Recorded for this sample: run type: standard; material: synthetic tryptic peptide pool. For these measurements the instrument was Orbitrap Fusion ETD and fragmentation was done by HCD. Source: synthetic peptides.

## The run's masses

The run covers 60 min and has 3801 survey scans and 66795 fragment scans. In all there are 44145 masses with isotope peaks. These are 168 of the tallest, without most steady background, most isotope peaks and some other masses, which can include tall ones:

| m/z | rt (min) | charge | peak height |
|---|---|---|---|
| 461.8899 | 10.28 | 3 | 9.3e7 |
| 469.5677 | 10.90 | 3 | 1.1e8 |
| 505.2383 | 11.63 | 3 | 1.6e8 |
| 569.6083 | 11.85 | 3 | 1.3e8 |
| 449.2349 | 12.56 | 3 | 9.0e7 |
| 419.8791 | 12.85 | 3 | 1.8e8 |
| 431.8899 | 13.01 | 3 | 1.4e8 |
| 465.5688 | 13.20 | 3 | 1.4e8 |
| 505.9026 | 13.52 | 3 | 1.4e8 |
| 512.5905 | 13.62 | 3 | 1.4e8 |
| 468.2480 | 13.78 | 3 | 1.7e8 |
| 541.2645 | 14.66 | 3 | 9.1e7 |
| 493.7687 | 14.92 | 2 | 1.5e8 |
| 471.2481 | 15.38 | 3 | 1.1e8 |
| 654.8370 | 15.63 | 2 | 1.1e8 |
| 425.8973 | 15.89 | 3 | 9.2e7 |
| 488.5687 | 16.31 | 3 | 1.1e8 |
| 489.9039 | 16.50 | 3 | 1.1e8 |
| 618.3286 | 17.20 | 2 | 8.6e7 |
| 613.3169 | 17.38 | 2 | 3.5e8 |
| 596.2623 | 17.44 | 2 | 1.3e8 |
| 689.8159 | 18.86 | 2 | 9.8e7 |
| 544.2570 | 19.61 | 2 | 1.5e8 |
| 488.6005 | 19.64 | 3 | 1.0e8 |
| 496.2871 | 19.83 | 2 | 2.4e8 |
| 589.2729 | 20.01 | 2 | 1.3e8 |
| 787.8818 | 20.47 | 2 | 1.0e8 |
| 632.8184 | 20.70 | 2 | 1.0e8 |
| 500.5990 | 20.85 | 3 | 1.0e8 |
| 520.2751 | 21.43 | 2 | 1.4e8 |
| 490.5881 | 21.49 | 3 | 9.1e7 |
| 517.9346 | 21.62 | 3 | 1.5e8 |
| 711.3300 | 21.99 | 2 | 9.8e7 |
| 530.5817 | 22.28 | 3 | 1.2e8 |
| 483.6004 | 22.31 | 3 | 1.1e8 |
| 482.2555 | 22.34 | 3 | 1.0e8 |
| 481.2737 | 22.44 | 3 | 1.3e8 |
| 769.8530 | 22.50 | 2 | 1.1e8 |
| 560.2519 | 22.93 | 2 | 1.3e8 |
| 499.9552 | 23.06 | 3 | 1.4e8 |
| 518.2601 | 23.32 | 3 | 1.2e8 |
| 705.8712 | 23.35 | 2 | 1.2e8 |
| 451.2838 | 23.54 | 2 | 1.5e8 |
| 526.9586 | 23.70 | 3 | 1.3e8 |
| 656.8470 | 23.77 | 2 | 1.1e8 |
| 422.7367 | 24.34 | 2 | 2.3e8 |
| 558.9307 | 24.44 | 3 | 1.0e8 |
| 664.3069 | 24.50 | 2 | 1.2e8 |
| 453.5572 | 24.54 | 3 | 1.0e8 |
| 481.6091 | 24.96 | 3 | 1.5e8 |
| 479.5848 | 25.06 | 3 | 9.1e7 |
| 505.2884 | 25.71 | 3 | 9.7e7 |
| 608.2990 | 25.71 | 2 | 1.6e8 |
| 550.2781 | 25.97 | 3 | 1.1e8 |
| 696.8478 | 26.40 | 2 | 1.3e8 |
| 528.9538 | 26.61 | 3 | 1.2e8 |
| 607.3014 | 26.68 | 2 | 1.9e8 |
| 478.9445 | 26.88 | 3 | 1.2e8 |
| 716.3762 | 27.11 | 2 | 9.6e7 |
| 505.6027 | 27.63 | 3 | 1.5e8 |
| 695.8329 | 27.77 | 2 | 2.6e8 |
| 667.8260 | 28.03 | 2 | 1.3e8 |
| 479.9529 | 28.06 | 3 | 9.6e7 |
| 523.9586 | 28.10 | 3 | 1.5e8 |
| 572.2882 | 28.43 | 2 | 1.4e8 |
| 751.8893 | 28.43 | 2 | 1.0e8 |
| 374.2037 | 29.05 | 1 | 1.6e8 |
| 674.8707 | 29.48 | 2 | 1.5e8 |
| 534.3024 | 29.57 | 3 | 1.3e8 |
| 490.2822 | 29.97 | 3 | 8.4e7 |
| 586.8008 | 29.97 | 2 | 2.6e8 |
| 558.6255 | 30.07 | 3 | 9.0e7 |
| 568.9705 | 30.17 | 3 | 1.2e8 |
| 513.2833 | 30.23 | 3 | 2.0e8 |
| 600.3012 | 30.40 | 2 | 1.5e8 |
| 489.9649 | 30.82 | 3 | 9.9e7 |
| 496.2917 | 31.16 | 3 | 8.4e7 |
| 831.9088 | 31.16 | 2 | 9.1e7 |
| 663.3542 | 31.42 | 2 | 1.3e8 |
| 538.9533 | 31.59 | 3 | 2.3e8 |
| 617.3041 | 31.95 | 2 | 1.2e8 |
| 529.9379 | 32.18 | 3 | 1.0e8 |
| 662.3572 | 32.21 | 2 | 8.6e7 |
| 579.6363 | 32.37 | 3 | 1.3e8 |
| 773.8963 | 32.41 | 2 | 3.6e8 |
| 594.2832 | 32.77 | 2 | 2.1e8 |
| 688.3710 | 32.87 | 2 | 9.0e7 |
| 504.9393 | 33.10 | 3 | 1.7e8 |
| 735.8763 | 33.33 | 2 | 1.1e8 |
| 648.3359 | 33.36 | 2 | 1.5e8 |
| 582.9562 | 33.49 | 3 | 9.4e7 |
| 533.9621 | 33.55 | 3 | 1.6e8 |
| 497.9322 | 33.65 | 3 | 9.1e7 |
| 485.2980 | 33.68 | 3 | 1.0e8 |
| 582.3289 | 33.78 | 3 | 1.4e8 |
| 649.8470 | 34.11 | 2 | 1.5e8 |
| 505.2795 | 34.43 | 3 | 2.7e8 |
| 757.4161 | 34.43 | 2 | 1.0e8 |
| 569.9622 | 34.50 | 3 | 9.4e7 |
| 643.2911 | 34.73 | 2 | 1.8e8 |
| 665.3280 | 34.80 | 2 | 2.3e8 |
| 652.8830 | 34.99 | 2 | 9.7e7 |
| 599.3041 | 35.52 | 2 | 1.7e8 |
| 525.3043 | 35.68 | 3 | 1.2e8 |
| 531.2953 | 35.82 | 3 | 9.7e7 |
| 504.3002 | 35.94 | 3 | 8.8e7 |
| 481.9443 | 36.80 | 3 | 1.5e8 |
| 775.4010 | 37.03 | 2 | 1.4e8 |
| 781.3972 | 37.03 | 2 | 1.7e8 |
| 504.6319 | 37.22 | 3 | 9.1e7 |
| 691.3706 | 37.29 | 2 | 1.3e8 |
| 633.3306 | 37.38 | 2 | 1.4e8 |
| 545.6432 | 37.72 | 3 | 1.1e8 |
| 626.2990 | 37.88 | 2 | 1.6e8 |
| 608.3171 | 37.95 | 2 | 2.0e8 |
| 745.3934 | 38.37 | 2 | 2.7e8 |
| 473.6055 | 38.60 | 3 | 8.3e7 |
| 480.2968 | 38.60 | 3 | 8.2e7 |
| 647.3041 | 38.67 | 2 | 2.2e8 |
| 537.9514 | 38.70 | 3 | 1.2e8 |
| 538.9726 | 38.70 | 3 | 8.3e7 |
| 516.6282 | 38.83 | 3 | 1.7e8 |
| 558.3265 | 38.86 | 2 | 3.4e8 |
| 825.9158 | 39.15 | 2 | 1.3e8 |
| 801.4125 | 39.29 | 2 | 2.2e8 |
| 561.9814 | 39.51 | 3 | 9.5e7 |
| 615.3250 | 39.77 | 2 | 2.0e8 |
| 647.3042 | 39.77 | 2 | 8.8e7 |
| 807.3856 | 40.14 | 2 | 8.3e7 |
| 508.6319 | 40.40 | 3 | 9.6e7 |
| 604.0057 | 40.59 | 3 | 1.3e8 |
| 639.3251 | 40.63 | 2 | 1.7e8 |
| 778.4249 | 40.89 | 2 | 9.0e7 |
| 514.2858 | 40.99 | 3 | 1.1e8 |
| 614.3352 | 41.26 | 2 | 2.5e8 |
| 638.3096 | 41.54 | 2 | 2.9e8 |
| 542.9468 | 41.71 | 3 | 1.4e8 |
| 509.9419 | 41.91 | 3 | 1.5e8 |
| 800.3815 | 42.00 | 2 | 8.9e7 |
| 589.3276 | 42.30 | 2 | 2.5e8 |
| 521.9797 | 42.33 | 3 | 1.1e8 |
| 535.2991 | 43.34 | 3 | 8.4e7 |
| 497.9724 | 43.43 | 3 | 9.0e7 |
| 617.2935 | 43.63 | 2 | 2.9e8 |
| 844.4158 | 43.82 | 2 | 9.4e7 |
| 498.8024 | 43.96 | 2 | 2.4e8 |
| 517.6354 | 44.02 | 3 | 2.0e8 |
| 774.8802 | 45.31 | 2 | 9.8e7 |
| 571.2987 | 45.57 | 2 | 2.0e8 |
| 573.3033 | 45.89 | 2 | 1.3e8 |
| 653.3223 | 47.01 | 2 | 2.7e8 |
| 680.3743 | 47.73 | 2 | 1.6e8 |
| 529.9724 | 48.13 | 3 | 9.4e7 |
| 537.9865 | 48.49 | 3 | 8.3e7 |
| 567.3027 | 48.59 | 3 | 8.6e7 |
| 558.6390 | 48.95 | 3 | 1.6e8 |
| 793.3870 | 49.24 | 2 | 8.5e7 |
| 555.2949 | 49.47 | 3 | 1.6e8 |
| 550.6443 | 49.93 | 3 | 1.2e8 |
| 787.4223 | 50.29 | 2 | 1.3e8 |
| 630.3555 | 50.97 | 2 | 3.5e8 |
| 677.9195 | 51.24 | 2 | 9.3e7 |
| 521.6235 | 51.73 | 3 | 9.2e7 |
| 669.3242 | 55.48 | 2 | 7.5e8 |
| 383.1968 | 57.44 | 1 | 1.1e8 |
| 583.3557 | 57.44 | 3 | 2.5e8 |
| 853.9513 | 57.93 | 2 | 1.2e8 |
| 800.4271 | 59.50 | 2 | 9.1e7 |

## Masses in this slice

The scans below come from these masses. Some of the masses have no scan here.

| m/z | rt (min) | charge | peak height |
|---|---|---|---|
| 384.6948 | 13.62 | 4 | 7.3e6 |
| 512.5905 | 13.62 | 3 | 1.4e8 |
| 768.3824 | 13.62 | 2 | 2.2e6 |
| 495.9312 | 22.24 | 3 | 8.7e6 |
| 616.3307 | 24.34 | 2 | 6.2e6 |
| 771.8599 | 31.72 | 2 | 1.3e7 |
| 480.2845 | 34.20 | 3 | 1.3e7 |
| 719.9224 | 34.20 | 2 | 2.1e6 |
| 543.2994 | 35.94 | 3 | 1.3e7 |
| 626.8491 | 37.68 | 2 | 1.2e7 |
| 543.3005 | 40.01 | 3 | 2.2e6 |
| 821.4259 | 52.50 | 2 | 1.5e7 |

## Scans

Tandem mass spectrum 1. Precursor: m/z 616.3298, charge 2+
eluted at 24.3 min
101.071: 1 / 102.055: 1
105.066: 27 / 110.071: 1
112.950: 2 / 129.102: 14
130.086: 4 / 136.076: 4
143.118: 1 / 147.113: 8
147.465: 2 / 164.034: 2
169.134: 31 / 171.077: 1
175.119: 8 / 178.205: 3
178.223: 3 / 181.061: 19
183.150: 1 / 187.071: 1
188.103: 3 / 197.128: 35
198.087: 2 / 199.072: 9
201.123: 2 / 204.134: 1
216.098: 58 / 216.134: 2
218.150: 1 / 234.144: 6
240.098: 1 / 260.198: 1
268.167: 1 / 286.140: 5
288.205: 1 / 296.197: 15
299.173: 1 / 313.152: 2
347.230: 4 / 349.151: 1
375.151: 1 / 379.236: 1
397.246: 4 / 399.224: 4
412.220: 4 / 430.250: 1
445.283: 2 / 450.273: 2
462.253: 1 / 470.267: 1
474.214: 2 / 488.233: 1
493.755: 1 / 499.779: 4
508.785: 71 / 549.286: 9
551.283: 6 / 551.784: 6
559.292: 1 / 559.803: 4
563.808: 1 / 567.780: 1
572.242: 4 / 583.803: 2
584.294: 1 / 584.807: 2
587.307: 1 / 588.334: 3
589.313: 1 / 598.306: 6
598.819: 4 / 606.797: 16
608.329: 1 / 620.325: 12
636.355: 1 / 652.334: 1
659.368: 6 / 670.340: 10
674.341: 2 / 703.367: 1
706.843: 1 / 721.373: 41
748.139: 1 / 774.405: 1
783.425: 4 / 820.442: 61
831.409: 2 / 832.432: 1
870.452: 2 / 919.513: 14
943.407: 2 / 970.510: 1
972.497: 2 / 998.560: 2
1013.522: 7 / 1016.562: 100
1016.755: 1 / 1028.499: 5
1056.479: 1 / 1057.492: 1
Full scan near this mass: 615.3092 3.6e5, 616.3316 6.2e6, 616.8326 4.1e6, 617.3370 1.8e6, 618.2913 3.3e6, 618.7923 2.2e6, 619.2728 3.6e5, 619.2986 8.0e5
Peptide: SQPVVTASDISK
Chance of being right: 99%
Matched peaks: 101.07 is immonium Q | 129.10 is y1-H2O | 130.09 is y1-NH3 | 147.11 is y1 | 169.13 is int PV-CO | 188.10 is a2 | 197.13 is int PV | 198.09 is b2-H2O | 199.07 is b2-NH3 | 201.12 is int VT | 216.10 is b2 | 216.13 is y2-H2O | 234.14 is y2 | 296.20 is int PVV | 313.15 is b3 | 347.23 is y3 | 375.15 is int TASD | 397.25 is int PVVT | 412.22 is b4 | 462.25 is y4 | 499.78 is y10-H2O^2 | 508.79 is y10^2 | 549.29 is y5 | 563.81 is y11-H2O^2 | 620.33 is y6 | 703.37 is y7-H2O | 721.37 is y7 | 820.44 is y8 | 919.51 is y9 | 998.56 is y10-H2O | 1016.56 is y10

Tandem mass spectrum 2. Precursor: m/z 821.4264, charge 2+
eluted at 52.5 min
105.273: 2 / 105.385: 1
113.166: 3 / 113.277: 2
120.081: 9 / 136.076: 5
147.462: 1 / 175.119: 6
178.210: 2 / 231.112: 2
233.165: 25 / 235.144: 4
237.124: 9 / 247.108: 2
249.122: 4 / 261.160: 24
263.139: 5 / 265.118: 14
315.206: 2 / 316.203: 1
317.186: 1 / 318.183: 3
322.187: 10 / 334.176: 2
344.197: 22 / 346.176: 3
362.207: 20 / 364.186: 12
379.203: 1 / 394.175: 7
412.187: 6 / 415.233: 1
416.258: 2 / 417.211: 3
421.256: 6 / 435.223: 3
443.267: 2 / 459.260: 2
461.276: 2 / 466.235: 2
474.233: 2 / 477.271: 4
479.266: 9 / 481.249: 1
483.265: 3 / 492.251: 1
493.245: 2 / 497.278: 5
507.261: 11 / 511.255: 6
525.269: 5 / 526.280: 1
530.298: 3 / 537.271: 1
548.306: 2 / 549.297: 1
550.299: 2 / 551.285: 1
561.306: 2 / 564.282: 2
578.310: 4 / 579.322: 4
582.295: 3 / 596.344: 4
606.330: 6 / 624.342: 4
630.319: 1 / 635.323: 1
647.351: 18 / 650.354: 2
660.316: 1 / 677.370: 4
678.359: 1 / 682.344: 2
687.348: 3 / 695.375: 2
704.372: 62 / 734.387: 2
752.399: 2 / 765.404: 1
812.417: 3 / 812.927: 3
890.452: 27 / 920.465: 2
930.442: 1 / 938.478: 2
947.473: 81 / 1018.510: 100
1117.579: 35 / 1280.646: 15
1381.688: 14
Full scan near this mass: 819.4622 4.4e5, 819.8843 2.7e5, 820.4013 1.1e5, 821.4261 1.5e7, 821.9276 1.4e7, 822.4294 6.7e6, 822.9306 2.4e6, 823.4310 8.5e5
Peptide: LFTYVAGWGPEVFR
Chance of being right: 99%
Matched peaks: 120.08 is immonium F | 136.08 is immonium Y | 175.12 is y1 | 231.11 is int FT-H2O | 233.17 is a2 | 235.14 is int YV-CO | 237.12 is int TY-CO | 247.11 is int TY-H2O | 249.12 is int FT | 261.16 is b2 | 263.14 is int YV | 265.12 is int TY | 322.19 is y2 | 334.18 is int YVA | 344.20 is b3-H2O | 346.18 is int TYV-H2O | 362.21 is b3 | 364.19 is int TYV | 394.18 is int FTY-H2O | 412.19 is int FTY | 421.26 is y3 | 435.22 is int TYVA | 497.28 is a4 | 507.26 is b4-H2O | 511.26 is int FTYV | 525.27 is b4 | 526.28 is b4 isotope | 550.30 is y4 | 596.34 is a5 | 606.33 is b5-H2O | 624.34 is b5 | 630.32 is y5-NH3 | 647.35 is y5 | 677.37 is b6-H2O | 682.34 is y12-H2O^2 | 687.35 is y6-NH3 | 695.38 is b6 | 704.37 is y6 | 734.39 is b7-H2O | 752.40 is b7 | 812.42 is parent-H2O^2 | 812.93 is parent-H2O^2 isotope | 890.45 is y7 | 920.47 is b8-H2O | 930.44 is y8-NH3 | 938.48 is b8 | 947.47 is y8 | 1018.51 is y9 | 1117.58 is y10 | 1280.65 is y11 | 1381.69 is y12

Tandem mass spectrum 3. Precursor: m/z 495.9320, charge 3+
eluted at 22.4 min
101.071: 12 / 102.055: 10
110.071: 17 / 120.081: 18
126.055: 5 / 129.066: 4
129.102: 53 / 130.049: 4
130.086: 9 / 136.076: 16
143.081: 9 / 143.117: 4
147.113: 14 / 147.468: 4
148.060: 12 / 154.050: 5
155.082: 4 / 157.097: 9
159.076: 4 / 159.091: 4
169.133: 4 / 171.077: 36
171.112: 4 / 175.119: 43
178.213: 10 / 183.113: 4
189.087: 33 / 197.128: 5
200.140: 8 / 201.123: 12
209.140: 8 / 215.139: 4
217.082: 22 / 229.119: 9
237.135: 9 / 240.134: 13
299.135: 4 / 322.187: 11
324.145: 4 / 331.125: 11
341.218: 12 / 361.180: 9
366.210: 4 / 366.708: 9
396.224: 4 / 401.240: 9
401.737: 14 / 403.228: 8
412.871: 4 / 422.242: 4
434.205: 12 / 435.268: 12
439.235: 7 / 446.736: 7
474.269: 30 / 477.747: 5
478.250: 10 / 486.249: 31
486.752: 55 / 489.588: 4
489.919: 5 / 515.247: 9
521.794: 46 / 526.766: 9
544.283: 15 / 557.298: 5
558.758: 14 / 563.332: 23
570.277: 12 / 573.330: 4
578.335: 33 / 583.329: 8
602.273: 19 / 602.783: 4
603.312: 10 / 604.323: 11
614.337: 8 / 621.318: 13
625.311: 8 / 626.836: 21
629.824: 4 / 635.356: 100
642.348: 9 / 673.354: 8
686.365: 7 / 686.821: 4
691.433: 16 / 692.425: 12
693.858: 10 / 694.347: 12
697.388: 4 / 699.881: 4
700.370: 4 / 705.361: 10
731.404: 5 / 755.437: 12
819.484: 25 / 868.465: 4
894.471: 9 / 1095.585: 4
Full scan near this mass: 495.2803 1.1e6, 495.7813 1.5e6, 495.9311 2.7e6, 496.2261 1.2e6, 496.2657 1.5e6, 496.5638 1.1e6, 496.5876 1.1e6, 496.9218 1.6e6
Peptide: RSRGGLGAGAAGGGGAGR via the M+1 peak
Chance of being right: 65%
Other possibilities: TTSRFTLSSSRNK via the M+1 peak 5%
The evidence is split between these peptides.
Matched peaks for the first candidate: 175.12 is y1 | 229.12 is y6-NH3^2 | 439.24 is b4-H2O | 477.75 is b11^2 | 478.25 is b11^2 isotope | 486.25 is y13^2 | 486.75 is y13^2 isotope | 489.59 is parent-H2O^3 | 489.92 is parent-NH3^3 | 621.32 is y16^2 | 673.35 is y9 | 755.44 is b8

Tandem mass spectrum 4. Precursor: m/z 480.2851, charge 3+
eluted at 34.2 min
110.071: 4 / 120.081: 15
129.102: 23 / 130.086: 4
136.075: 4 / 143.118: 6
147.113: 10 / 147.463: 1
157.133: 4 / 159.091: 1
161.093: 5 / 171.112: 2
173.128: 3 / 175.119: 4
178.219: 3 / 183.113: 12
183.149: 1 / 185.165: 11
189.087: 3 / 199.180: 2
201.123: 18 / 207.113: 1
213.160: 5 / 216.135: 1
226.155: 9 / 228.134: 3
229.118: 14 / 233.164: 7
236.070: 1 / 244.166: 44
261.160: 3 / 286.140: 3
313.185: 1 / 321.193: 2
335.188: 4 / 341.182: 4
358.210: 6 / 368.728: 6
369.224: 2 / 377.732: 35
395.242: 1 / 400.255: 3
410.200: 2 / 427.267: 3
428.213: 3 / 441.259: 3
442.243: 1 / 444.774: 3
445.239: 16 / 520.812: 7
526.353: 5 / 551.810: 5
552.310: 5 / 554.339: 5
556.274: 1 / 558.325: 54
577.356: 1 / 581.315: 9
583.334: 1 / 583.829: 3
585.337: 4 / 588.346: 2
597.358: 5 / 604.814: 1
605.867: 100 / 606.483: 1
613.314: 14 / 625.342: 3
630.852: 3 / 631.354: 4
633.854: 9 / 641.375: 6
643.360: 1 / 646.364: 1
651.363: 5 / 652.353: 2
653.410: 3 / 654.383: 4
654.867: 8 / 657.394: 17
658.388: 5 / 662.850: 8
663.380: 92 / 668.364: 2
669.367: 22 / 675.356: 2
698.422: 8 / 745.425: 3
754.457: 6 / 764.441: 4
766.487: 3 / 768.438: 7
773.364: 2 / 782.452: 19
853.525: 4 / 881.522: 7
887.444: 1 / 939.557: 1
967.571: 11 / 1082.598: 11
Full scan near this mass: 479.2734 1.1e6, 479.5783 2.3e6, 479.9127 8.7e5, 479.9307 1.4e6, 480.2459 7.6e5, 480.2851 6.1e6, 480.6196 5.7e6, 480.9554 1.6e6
Peptide: LDGIRNIVLSNPK
Chance of being right: 99%
Matched peaks: 129.10 is y1-H2O | 130.09 is y1-NH3 | 143.12 is int GI-CO | 147.11 is y1 | 171.11 is int GI | 185.17 is int IV-CO | 201.12 is a2 | 213.16 is int IV | 226.16 is y2-H2O | 228.13 is int NI | 229.12 is b2 | 244.17 is y2 | 286.14 is b3 | 335.19 is b6^2 | 341.18 is y3-NH3 | 358.21 is y3 | 428.21 is y4-NH3 | 441.26 is b8^2 | 442.24 is int DGIR | 445.24 is y4 | 520.81 is y9^2 | 558.33 is y5 | 577.36 is y10^2 | 597.36 is y11-NH3^2 | 605.87 is y11^2 | 641.38 is a6 | 651.36 is b6-H2O | 654.87 is y12-NH3^2 | 657.39 is y6 | 658.39 is y6 isotope | 663.38 is y12^2 | 669.37 is b6 | 754.46 is a7 | 764.44 is b7-H2O | 782.45 is b7 | 853.53 is a8 | 881.52 is b8

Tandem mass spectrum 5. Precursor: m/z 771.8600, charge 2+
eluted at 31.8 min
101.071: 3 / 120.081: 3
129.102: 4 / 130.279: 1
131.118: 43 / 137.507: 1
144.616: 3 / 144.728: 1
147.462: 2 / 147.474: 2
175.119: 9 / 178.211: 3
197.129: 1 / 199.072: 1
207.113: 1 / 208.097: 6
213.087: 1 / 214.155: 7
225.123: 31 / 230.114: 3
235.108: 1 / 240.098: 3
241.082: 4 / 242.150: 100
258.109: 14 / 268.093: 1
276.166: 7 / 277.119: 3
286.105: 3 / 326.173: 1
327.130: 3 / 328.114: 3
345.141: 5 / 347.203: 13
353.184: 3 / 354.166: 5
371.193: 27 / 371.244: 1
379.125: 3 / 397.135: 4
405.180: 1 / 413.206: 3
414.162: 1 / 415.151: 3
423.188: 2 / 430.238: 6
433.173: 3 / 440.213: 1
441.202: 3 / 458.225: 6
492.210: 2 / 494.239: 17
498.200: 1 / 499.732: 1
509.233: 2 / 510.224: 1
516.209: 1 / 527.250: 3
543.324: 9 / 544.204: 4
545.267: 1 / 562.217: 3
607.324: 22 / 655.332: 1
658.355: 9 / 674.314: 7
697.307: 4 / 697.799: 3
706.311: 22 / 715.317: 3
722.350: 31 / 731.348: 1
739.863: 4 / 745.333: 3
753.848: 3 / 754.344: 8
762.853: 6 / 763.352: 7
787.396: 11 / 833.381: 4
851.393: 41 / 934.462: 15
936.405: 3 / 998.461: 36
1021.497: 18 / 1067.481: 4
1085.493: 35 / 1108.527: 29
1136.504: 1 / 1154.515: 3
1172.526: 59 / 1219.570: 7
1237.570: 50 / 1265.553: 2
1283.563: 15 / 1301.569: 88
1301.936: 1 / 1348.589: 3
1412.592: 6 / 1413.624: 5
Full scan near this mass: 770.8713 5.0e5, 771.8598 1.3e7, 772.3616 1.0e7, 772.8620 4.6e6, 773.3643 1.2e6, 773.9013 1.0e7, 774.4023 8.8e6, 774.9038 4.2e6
Peptide: LQESSFEDIM(+15.99)ATR
Chance of being right: 99%
Matched peaks: 101.07 is immonium Q | 120.08 is immonium F | 175.12 is y1 | 207.11 is int SF-CO | 214.16 is a2 | 225.12 is b2-NH3 | 230.11 is int QE-CO | 235.11 is int SF | 240.10 is int QE-H2O | 242.15 is b2 | 258.11 is int QE | 276.17 is y2 | 277.12 is int FE | 327.13 is int QES-H2O | 345.14 is int QES | 347.20 is y3 | 353.18 is b3-H2O | 354.17 is b3-NH3 | 371.19 is b3 | 430.24 is y4-CH4SO | 440.21 is b4-H2O | 441.20 is b4-NH3 | 458.23 is b4 | 494.24 is y4 | 499.73 is y8^2 | 527.25 is b5-H2O | 543.32 is y5-CH4SO | 607.32 is y5 | 658.36 is y6-CH4SO | 674.31 is b6-H2O | 706.31 is y12-H2O^2 | 715.32 is y12^2 | 722.35 is y6 | 739.86 is parent-CH4SO^2 | 762.85 is parent-H2O^2 | 763.35 is parent-NH3^2 | 787.40 is y7-CH4SO | 833.38 is y7-H2O | 851.39 is y7 | 934.46 is y8-CH4SO | 998.46 is y8 | 1021.50 is y9-CH4SO | 1067.48 is y9-H2O | 1085.49 is y9 | 1108.53 is y10-CH4SO | 1154.52 is y10-H2O | 1172.53 is y10 | 1237.57 is y11-CH4SO | 1283.56 is y11-H2O | 1301.57 is y11 | 1412.59 is y12-NH3

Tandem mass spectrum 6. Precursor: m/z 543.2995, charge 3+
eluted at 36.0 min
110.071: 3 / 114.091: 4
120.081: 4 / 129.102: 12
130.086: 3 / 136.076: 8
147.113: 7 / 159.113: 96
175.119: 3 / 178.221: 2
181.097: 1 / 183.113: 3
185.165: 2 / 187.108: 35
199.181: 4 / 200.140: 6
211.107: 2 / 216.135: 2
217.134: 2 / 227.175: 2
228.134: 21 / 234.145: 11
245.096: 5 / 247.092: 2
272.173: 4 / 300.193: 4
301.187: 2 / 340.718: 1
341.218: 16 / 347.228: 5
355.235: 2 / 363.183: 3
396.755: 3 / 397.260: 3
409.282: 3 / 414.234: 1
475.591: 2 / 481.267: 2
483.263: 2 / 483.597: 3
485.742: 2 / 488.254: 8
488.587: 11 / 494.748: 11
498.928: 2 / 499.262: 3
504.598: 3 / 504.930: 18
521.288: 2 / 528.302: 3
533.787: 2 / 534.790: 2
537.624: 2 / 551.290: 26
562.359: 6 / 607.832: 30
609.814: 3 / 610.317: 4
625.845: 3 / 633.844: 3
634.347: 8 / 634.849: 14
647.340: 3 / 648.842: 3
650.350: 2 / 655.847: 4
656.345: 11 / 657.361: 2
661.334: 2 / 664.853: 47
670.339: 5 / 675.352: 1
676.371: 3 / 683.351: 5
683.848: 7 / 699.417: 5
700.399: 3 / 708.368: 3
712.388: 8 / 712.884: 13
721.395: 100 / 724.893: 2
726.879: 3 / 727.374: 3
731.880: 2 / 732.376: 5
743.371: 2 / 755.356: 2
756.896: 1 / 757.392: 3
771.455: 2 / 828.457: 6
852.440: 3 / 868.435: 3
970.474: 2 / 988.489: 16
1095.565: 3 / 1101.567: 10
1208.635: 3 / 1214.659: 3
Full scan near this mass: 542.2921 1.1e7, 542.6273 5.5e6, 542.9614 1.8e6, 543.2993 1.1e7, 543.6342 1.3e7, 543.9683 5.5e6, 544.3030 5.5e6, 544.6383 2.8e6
Peptide: SVLNLLC(+57.02)EHSKLSK
Chance of being right: 99%
Matched peaks: 110.07 is immonium H | 129.10 is y1-H2O | 130.09 is y1-NH3 | 147.11 is y1 | 159.11 is a2 | 187.11 is b2 | 199.18 is int LL-CO | 200.14 is int LN-CO | 216.14 is y2-H2O | 227.18 is int LL | 228.13 is int LN | 234.15 is y2 | 300.19 is b3 | 341.22 is int LNL | 347.23 is y3 | 414.23 is b4 | 481.27 is y12^3 | 485.74 is y8-H2O^2 | 494.75 is y8^2 | 537.62 is parent-NH3^3 | 551.29 is y9^2 | 562.36 is y5 | 607.83 is y10^2 | 655.85 is y11-H2O^2 | 656.35 is y11-NH3^2 | 664.85 is y11^2 | 699.42 is y6 | 712.39 is y12-H2O^2 | 712.88 is y12-NH3^2 | 721.40 is y12^2 | 828.46 is y7 | 970.47 is y8-H2O | 988.49 is y8 | 1101.57 is y9 | 1214.66 is y10

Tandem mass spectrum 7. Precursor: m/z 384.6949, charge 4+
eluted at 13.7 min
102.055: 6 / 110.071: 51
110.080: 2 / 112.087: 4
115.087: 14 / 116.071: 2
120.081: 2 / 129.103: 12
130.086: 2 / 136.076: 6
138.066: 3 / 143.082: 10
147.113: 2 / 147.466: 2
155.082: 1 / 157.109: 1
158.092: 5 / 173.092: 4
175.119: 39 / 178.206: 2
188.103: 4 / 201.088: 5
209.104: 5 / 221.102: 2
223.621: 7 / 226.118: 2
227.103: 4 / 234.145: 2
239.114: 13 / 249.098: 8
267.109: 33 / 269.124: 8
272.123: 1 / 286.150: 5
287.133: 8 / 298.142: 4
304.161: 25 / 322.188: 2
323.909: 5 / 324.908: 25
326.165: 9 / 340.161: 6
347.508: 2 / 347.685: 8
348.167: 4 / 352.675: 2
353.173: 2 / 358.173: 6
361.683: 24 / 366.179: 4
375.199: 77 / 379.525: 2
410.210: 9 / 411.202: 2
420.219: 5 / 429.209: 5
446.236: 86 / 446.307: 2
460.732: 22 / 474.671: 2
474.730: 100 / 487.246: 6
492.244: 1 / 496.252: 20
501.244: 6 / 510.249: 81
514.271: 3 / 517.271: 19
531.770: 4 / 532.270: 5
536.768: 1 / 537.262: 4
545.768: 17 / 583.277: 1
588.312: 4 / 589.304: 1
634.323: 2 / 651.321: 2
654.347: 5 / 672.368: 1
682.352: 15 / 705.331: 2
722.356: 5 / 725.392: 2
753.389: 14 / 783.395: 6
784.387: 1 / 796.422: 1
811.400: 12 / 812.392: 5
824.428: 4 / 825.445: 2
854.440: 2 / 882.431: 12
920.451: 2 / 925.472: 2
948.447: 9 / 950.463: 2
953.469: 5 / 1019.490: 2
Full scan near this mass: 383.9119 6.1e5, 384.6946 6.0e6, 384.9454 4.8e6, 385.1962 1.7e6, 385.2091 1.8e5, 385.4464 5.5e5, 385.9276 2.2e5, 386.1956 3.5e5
Peptide: HEVERAPEAAAAER
Chance of being right: 99%
Matched peaks: 102.06 is immonium E | 110.07 is immonium H | 112.09 is immonium R-NH3 | 115.09 is int AA-CO | 143.08 is int AA | 157.11 is y1-H2O | 158.09 is y1-NH3 | 173.09 is int EA-CO | 175.12 is y1 | 188.10 is y3^2 | 201.09 is int EA | 223.62 is y4^2 | 227.10 is int PE | 239.11 is a2 | 249.10 is b2-H2O | 267.11 is b2 | 272.12 is int EAA | 286.15 is y2-H2O | 287.13 is y2-NH3 | 298.14 is int APE | 304.16 is y2 | 326.17 is b5^2 | 348.17 is b3-H2O | 352.68 is b6-H2O^2 | 353.17 is b6-NH3^2 | 358.17 is y3-NH3 | 361.68 is b6^2 | 366.18 is b3 | 375.20 is y3 | 410.21 is b7^2 | 429.21 is y4-NH3 | 446.24 is y4 | 474.73 is b8^2 | 501.24 is b9-H2O^2 | 510.25 is b9^2 | 517.27 is y5 | 545.77 is b10^2 | 588.31 is y6 | 651.32 is b5 | 705.33 is b6-NH3 | 722.36 is b6 | 920.45 is a8 | 948.45 is b8 | 1019.49 is b9

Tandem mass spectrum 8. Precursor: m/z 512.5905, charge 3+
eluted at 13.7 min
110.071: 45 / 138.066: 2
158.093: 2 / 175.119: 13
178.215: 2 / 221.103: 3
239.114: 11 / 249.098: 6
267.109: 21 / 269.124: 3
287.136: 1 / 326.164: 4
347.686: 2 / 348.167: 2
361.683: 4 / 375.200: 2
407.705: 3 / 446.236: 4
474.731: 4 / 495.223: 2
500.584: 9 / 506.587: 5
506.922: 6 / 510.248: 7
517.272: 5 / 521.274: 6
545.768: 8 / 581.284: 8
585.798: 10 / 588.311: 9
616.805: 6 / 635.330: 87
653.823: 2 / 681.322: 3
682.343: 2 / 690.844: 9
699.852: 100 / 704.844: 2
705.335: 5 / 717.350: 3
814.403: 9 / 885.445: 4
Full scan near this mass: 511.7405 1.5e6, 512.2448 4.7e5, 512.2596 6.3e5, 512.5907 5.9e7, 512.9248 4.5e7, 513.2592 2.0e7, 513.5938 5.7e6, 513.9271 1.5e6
The same neutral mass as scan 7, in a different charge state and at about the same time. The peaks in common include scan 7's b8^2, b9^2, b10^2, y1, y3, y4, y5 and y6.
Peptide: HEVERAPEAAAAER
Chance of being right: 99%
Matched peaks: 110.07 is immonium H | 158.09 is y1-NH3 | 175.12 is y1 | 239.11 is a2 | 249.10 is b2-H2O | 267.11 is b2 | 287.14 is y2-NH3 | 326.16 is b5^2 | 348.17 is b3-H2O | 361.68 is b6^2 | 375.20 is y3 | 407.71 is y8^2 | 446.24 is y4 | 474.73 is b8^2 | 495.22 is b4 | 506.59 is parent-H2O^3 | 506.92 is parent-NH3^3 | 510.25 is b9^2 | 517.27 is y5 | 521.27 is y10^2 | 545.77 is b10^2 | 581.28 is b11^2 | 585.80 is y11^2 | 588.31 is y6 | 616.81 is b12^2 | 635.33 is y12^2 | 681.32 is b13^2 | 690.84 is y13-H2O^2 | 699.85 is y13^2 | 705.34 is b6-NH3 | 717.35 is y7 | 814.40 is y8 | 885.45 is y9

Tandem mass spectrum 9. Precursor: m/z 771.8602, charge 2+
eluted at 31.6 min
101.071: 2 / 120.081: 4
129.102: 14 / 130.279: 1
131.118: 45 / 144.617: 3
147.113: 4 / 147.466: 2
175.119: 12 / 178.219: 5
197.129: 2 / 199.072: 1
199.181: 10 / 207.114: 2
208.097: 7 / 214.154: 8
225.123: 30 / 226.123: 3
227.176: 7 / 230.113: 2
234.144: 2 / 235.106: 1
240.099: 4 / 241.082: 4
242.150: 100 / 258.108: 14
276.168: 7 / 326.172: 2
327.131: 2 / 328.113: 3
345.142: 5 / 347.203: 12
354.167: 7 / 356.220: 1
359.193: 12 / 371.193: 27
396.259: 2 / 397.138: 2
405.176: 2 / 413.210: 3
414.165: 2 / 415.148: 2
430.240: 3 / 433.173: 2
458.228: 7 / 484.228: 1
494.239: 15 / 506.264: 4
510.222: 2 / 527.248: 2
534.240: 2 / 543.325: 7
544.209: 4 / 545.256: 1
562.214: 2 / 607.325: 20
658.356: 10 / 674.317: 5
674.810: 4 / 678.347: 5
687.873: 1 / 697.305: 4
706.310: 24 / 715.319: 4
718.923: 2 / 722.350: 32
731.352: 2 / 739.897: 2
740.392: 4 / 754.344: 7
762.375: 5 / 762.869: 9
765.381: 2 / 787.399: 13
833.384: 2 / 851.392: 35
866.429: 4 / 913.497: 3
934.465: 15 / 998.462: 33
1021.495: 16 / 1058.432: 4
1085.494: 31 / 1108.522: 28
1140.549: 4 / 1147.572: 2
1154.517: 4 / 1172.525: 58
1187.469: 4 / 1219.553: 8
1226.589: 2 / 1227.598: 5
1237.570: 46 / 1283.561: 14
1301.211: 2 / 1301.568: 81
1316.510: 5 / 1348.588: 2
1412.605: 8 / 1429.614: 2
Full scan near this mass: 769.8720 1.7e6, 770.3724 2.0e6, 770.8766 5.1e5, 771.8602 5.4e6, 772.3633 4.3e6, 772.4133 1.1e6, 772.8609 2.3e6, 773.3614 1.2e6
The same precursor as scan 5 and at about the same time. Shared peaks include scan 5's y5, y6, y7, y8, y9, y10, y11 and y12^2.
Peptide: LQESSFEDIM(+15.99)ATR
Chance of being right: 99%
Matched peaks: 101.07 is immonium Q | 120.08 is immonium F | 175.12 is y1 | 207.11 is int SF-CO | 214.15 is a2 | 225.12 is b2-NH3 | 226.12 is b2-NH3 isotope | 230.11 is int QE-CO | 235.11 is int SF | 240.10 is int QE-H2O | 242.15 is b2 | 258.11 is int QE | 276.17 is y2 | 327.13 is int QES-H2O | 345.14 is int QES | 347.20 is y3 | 354.17 is b3-NH3 | 371.19 is b3 | 430.24 is y4-CH4SO | 458.23 is b4 | 494.24 is y4 | 527.25 is b5-H2O | 534.24 is y9-H2O^2 | 543.33 is y5-CH4SO | 545.26 is b5 | 607.33 is y5 | 658.36 is y6-CH4SO | 674.32 is b6-H2O | 706.31 is y12-H2O^2 | 715.32 is y12^2 | 722.35 is y6 | 787.40 is y7-CH4SO | 833.38 is y7-H2O | 851.39 is y7 | 934.47 is y8-CH4SO | 998.46 is y8 | 1021.50 is y9-CH4SO | 1085.49 is y9 | 1108.52 is y10-CH4SO | 1154.52 is y10-H2O | 1172.53 is y10 | 1237.57 is y11-CH4SO | 1283.56 is y11-H2O | 1301.57 is y11 | 1412.61 is y12-NH3

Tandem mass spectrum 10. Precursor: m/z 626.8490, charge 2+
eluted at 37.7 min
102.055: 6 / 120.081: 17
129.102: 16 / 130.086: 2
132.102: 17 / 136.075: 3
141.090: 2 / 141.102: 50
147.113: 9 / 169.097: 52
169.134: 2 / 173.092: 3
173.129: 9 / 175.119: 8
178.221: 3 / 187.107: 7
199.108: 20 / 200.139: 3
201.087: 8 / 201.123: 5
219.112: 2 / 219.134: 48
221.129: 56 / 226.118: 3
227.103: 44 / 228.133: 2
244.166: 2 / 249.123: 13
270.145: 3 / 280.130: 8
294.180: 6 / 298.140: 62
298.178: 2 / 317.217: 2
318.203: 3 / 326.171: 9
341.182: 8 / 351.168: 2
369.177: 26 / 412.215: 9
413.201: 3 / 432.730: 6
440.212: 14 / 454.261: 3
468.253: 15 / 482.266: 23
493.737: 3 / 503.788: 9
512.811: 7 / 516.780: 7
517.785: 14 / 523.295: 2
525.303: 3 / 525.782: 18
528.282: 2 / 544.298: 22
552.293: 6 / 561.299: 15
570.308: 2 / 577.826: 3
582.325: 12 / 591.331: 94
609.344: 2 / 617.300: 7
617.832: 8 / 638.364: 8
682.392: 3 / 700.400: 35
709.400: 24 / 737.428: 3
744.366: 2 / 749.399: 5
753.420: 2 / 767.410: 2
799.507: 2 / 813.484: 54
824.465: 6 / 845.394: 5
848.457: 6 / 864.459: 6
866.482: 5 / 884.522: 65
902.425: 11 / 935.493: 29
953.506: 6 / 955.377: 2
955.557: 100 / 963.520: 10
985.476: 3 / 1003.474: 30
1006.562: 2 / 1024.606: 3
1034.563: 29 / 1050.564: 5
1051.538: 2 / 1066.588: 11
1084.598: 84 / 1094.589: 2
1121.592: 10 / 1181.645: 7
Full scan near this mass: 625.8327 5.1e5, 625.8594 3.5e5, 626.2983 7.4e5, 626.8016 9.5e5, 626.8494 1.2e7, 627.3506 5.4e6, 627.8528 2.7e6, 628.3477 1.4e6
Peptide: APEAALRPEVSL
Chance of being right: 99%
Matched peaks: 102.06 is immonium E | 132.10 is y1 | 141.10 is a2 | 169.10 is b2 | 173.09 is int EA-CO | 187.11 is int VS | 199.11 is int PE-CO | 201.09 is int EA | 201.12 is y2-H2O | 219.13 is y2 | 227.10 is int PE | 270.15 is a3 | 280.13 is b3-H2O | 298.14 is b3 | 318.20 is y3 | 326.17 is int PEV | 341.18 is a4 | 351.17 is b4-H2O | 369.18 is b4 | 412.22 is a5 | 413.20 is int PEVS | 440.21 is b5 | 468.25 is b9^2 | 482.27 is int RPEV | 517.79 is b10^2 | 544.30 is y5 | 552.29 is b11-H2O^2 | 561.30 is b11^2 | 582.33 is y11-H2O^2 | 591.33 is y11^2 | 638.36 is int PEAALR | 682.39 is y6-H2O | 700.40 is y6 | 709.40 is b7 | 813.48 is y7 | 884.52 is y8 | 935.49 is b9 | 955.56 is y9 | 1006.56 is a10 | 1034.56 is b10 | 1066.59 is y10-H2O | 1084.60 is y10 | 1121.59 is b11 | 1181.65 is y11

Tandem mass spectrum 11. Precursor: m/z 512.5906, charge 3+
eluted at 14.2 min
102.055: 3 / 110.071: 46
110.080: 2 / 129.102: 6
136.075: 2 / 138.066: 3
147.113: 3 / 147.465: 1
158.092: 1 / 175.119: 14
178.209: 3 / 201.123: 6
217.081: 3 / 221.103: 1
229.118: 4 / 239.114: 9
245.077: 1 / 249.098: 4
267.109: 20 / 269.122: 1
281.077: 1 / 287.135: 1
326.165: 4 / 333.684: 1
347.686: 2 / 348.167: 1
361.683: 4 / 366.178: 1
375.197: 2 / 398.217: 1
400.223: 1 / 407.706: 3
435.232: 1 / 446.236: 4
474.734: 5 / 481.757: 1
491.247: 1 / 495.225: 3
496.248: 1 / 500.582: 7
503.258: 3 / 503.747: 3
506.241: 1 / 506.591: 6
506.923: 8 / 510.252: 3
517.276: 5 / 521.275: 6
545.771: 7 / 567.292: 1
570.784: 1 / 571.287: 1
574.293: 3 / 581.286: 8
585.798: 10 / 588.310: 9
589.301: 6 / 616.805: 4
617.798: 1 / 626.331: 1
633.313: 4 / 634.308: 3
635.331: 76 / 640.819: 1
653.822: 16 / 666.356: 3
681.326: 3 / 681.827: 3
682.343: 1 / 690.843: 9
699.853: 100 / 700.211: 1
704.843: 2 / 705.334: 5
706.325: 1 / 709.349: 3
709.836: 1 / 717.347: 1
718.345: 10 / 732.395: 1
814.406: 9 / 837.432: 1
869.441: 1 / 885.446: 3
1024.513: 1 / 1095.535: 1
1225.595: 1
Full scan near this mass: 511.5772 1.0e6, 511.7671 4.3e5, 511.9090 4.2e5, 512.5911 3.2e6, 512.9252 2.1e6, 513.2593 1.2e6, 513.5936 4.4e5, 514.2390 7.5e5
Same precursor as scan 8 and at about the same time. The peaks in common include scan 8's y7, y8, y8^2, y9, y10^2, y11^2, y12^2 and y13^2.
Peptide: HEVERAPEAAAAER
Chance of being right: 99%
Matched peaks: 102.06 is immonium E | 110.07 is immonium H | 158.09 is y1-NH3 | 175.12 is y1 | 201.12 is int EV-CO | 229.12 is int EV | 239.11 is a2 | 249.10 is b2-H2O | 267.11 is b2 | 287.14 is y2-NH3 | 326.17 is b5^2 | 348.17 is b3-H2O | 361.68 is b6^2 | 366.18 is b3 | 375.20 is y3 | 407.71 is y8^2 | 446.24 is y4 | 474.73 is b8^2 | 495.23 is b4 | 506.59 is parent-H2O^3 | 506.92 is parent-H2O^3 isotope | 510.25 is b9^2 | 517.28 is y5 | 521.28 is y10^2 | 545.77 is b10^2 | 571.29 is y6-NH3 | 581.29 is b11^2 | 585.80 is y11^2 | 588.31 is y6 | 616.81 is b12^2 | 626.33 is y12-H2O^2 | 633.31 is b5-H2O | 634.31 is b5-H2O isotope | 635.33 is y12^2 | 681.33 is b13^2 | 681.83 is b13^2 isotope | 690.84 is y13-H2O^2 | 699.85 is y13^2 | 705.33 is b6-NH3 | 717.35 is y7 | 814.41 is y8 | 885.45 is y9 | 1024.51 is y10-NH3

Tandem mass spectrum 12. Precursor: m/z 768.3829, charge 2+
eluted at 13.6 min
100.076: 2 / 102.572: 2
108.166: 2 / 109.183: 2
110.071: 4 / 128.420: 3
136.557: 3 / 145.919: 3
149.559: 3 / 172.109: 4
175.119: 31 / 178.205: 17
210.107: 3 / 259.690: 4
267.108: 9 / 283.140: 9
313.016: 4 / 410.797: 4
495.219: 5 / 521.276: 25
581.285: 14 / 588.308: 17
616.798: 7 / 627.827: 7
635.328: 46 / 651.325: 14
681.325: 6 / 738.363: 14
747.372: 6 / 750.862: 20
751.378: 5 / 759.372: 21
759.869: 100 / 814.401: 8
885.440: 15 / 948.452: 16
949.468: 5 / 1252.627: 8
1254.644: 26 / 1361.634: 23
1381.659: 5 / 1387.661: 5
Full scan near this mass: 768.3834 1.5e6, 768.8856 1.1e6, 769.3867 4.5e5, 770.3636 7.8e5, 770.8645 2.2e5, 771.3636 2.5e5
The same neutral mass as scan 7, at another charge and at about the same time. Recurring here: scan 7's b2, b5, b8, y1 and y6.
Peptide: HEVERAPEAAAAER
Chance of being right: 99%
Matched peaks: 110.07 is immonium H | 175.12 is y1 | 267.11 is b2 | 495.22 is b4 | 521.28 is y10^2 | 581.29 is b11^2 | 588.31 is y6 | 616.80 is b12^2 | 635.33 is y12^2 | 651.33 is b5 | 681.33 is b13^2 | 759.37 is parent-H2O^2 | 759.87 is parent-NH3^2 | 814.40 is y8 | 885.44 is y9 | 948.45 is b8 | 949.47 is b8 isotope | 1252.63 is y12-NH3 | 1361.63 is b13 | 1381.66 is y13-NH3

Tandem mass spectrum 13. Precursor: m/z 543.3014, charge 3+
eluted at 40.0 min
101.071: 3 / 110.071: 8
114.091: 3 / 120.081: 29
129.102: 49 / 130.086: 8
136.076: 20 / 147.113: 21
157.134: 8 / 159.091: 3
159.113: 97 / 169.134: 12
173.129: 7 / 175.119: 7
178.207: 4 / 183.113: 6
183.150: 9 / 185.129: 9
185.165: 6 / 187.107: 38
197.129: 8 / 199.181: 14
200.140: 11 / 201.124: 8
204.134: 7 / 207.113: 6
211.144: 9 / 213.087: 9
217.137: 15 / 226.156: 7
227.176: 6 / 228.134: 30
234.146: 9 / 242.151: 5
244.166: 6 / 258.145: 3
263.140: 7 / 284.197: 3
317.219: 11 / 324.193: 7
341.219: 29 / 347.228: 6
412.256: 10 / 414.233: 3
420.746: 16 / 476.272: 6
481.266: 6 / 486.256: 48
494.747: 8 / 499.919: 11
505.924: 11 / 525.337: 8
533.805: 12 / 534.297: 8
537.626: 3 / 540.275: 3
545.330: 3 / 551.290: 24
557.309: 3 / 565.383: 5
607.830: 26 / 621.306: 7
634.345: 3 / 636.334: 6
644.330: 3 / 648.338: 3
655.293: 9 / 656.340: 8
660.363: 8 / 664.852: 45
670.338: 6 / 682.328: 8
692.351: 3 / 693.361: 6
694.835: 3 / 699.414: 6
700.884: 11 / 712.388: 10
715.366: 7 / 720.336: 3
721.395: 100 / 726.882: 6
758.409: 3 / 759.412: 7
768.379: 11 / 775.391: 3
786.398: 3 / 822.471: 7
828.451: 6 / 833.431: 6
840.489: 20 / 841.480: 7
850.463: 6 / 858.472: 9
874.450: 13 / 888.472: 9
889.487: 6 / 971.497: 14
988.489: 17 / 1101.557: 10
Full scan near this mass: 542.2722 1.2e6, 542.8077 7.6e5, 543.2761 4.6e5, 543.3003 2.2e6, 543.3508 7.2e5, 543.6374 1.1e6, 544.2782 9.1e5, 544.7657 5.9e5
Same precursor as scan 6, but 4 min later. Shared peaks include scan 6's y7, y8, y8^2, y9^2, y10^2, y11^2, y12^2 and y12^3.
Peptide: SVLNLLC(+57.02)EHSKLSK
Chance of being right: 99%
Matched peaks: 110.07 is immonium H | 129.10 is y1-H2O | 130.09 is y1-NH3 | 147.11 is y1 | 159.11 is a2 | 173.13 is int LS-CO | 183.11 is int LS-H2O | 187.11 is b2 | 199.18 is int LL-CO | 200.14 is int LN-CO | 201.12 is int LS | 227.18 is int LL | 228.13 is int LN | 234.15 is y2 | 341.22 is int LNL | 347.23 is y3 | 414.23 is b4 | 481.27 is y12^3 | 494.75 is y8^2 | 537.63 is parent-NH3^3 | 545.33 is y5-NH3 | 551.29 is y9^2 | 607.83 is y10^2 | 656.34 is y11-NH3^2 | 664.85 is y11^2 | 699.41 is y6 | 712.39 is y12-H2O^2 | 721.40 is y12^2 | 828.45 is y7 | 988.49 is y8

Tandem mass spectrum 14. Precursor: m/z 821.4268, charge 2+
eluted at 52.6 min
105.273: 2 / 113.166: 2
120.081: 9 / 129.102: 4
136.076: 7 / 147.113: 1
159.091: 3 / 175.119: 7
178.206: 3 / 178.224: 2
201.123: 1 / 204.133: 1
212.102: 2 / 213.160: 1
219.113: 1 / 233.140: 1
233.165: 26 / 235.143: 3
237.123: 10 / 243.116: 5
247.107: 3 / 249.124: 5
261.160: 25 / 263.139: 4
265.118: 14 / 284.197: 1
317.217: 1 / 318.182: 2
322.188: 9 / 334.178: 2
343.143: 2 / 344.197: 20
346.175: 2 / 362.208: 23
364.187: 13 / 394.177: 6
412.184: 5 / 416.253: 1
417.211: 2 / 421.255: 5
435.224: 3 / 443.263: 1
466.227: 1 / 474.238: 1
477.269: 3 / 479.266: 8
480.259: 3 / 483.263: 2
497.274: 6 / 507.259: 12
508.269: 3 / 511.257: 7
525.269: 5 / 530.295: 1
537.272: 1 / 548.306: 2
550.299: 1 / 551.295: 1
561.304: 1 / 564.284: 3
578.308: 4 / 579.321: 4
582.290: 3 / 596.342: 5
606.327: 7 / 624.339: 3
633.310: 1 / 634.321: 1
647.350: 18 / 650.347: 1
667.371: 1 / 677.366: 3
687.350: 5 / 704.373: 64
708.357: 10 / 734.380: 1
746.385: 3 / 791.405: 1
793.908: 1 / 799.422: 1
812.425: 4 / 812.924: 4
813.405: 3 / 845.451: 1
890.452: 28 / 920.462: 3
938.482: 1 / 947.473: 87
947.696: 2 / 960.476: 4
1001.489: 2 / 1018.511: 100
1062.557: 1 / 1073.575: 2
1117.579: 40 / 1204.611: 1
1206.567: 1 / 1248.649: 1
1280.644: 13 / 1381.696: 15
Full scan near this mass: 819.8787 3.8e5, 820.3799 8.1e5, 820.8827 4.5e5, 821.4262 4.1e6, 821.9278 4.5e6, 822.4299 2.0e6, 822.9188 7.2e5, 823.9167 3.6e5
The same precursor as scan 2 and at about the same time. The peaks in common include that scan's y5, y6, y7, y8, y9, y10, y11 and y12.
Peptide: LFTYVAGWGPEVFR
Chance of being right: 99%
Matched peaks: 120.08 is immonium F | 136.08 is immonium Y | 159.09 is immonium W | 175.12 is y1 | 233.17 is a2 | 235.14 is int YV-CO | 237.12 is int TY-CO | 247.11 is int TY-H2O | 249.12 is int FT | 261.16 is b2 | 263.14 is int YV | 265.12 is int TY | 322.19 is y2 | 334.18 is int YVA | 344.20 is b3-H2O | 346.18 is int TYV-H2O | 362.21 is b3 | 364.19 is int TYV | 394.18 is int FTY-H2O | 412.18 is int FTY | 421.26 is y3 | 435.22 is int TYVA | 474.24 is y8^2 | 497.27 is a4 | 507.26 is b4-H2O | 508.27 is b4-H2O isotope | 511.26 is int FTYV | 525.27 is b4 | 550.30 is y4 | 596.34 is a5 | 606.33 is b5-H2O | 624.34 is b5 | 647.35 is y5 | 677.37 is b6-H2O | 687.35 is y6-NH3 | 704.37 is y6 | 734.38 is b7-H2O | 812.43 is parent-H2O^2 | 812.92 is parent-H2O^2 isotope | 890.45 is y7 | 920.46 is b8-H2O | 938.48 is b8 | 947.47 is y8 | 1001.49 is y9-NH3 | 1018.51 is y9 | 1117.58 is y10 | 1280.64 is y11 | 1381.70 is y12

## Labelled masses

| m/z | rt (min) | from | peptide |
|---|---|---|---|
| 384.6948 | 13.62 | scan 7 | HEVERAPEAAAAER |
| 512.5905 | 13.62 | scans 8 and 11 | HEVERAPEAAAAER |
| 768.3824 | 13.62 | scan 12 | HEVERAPEAAAAER |
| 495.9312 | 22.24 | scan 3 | RSRGGLGAGAAGGGGAGR via the M+1 peak (uncertain) |
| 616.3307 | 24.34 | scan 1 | SQPVVTASDISK |
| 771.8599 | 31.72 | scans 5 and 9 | LQESSFEDIM(+15.99)ATR |
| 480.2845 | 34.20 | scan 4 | LDGIRNIVLSNPK |
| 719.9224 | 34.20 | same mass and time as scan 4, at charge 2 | LDGIRNIVLSNPK |
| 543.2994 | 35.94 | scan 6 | SVLNLLC(+57.02)EHSKLSK |
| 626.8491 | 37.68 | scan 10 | APEAALRPEVSL |
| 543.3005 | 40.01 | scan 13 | SVLNLLC(+57.02)EHSKLSK |
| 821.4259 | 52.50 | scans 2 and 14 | LFTYVAGWGPEVFR |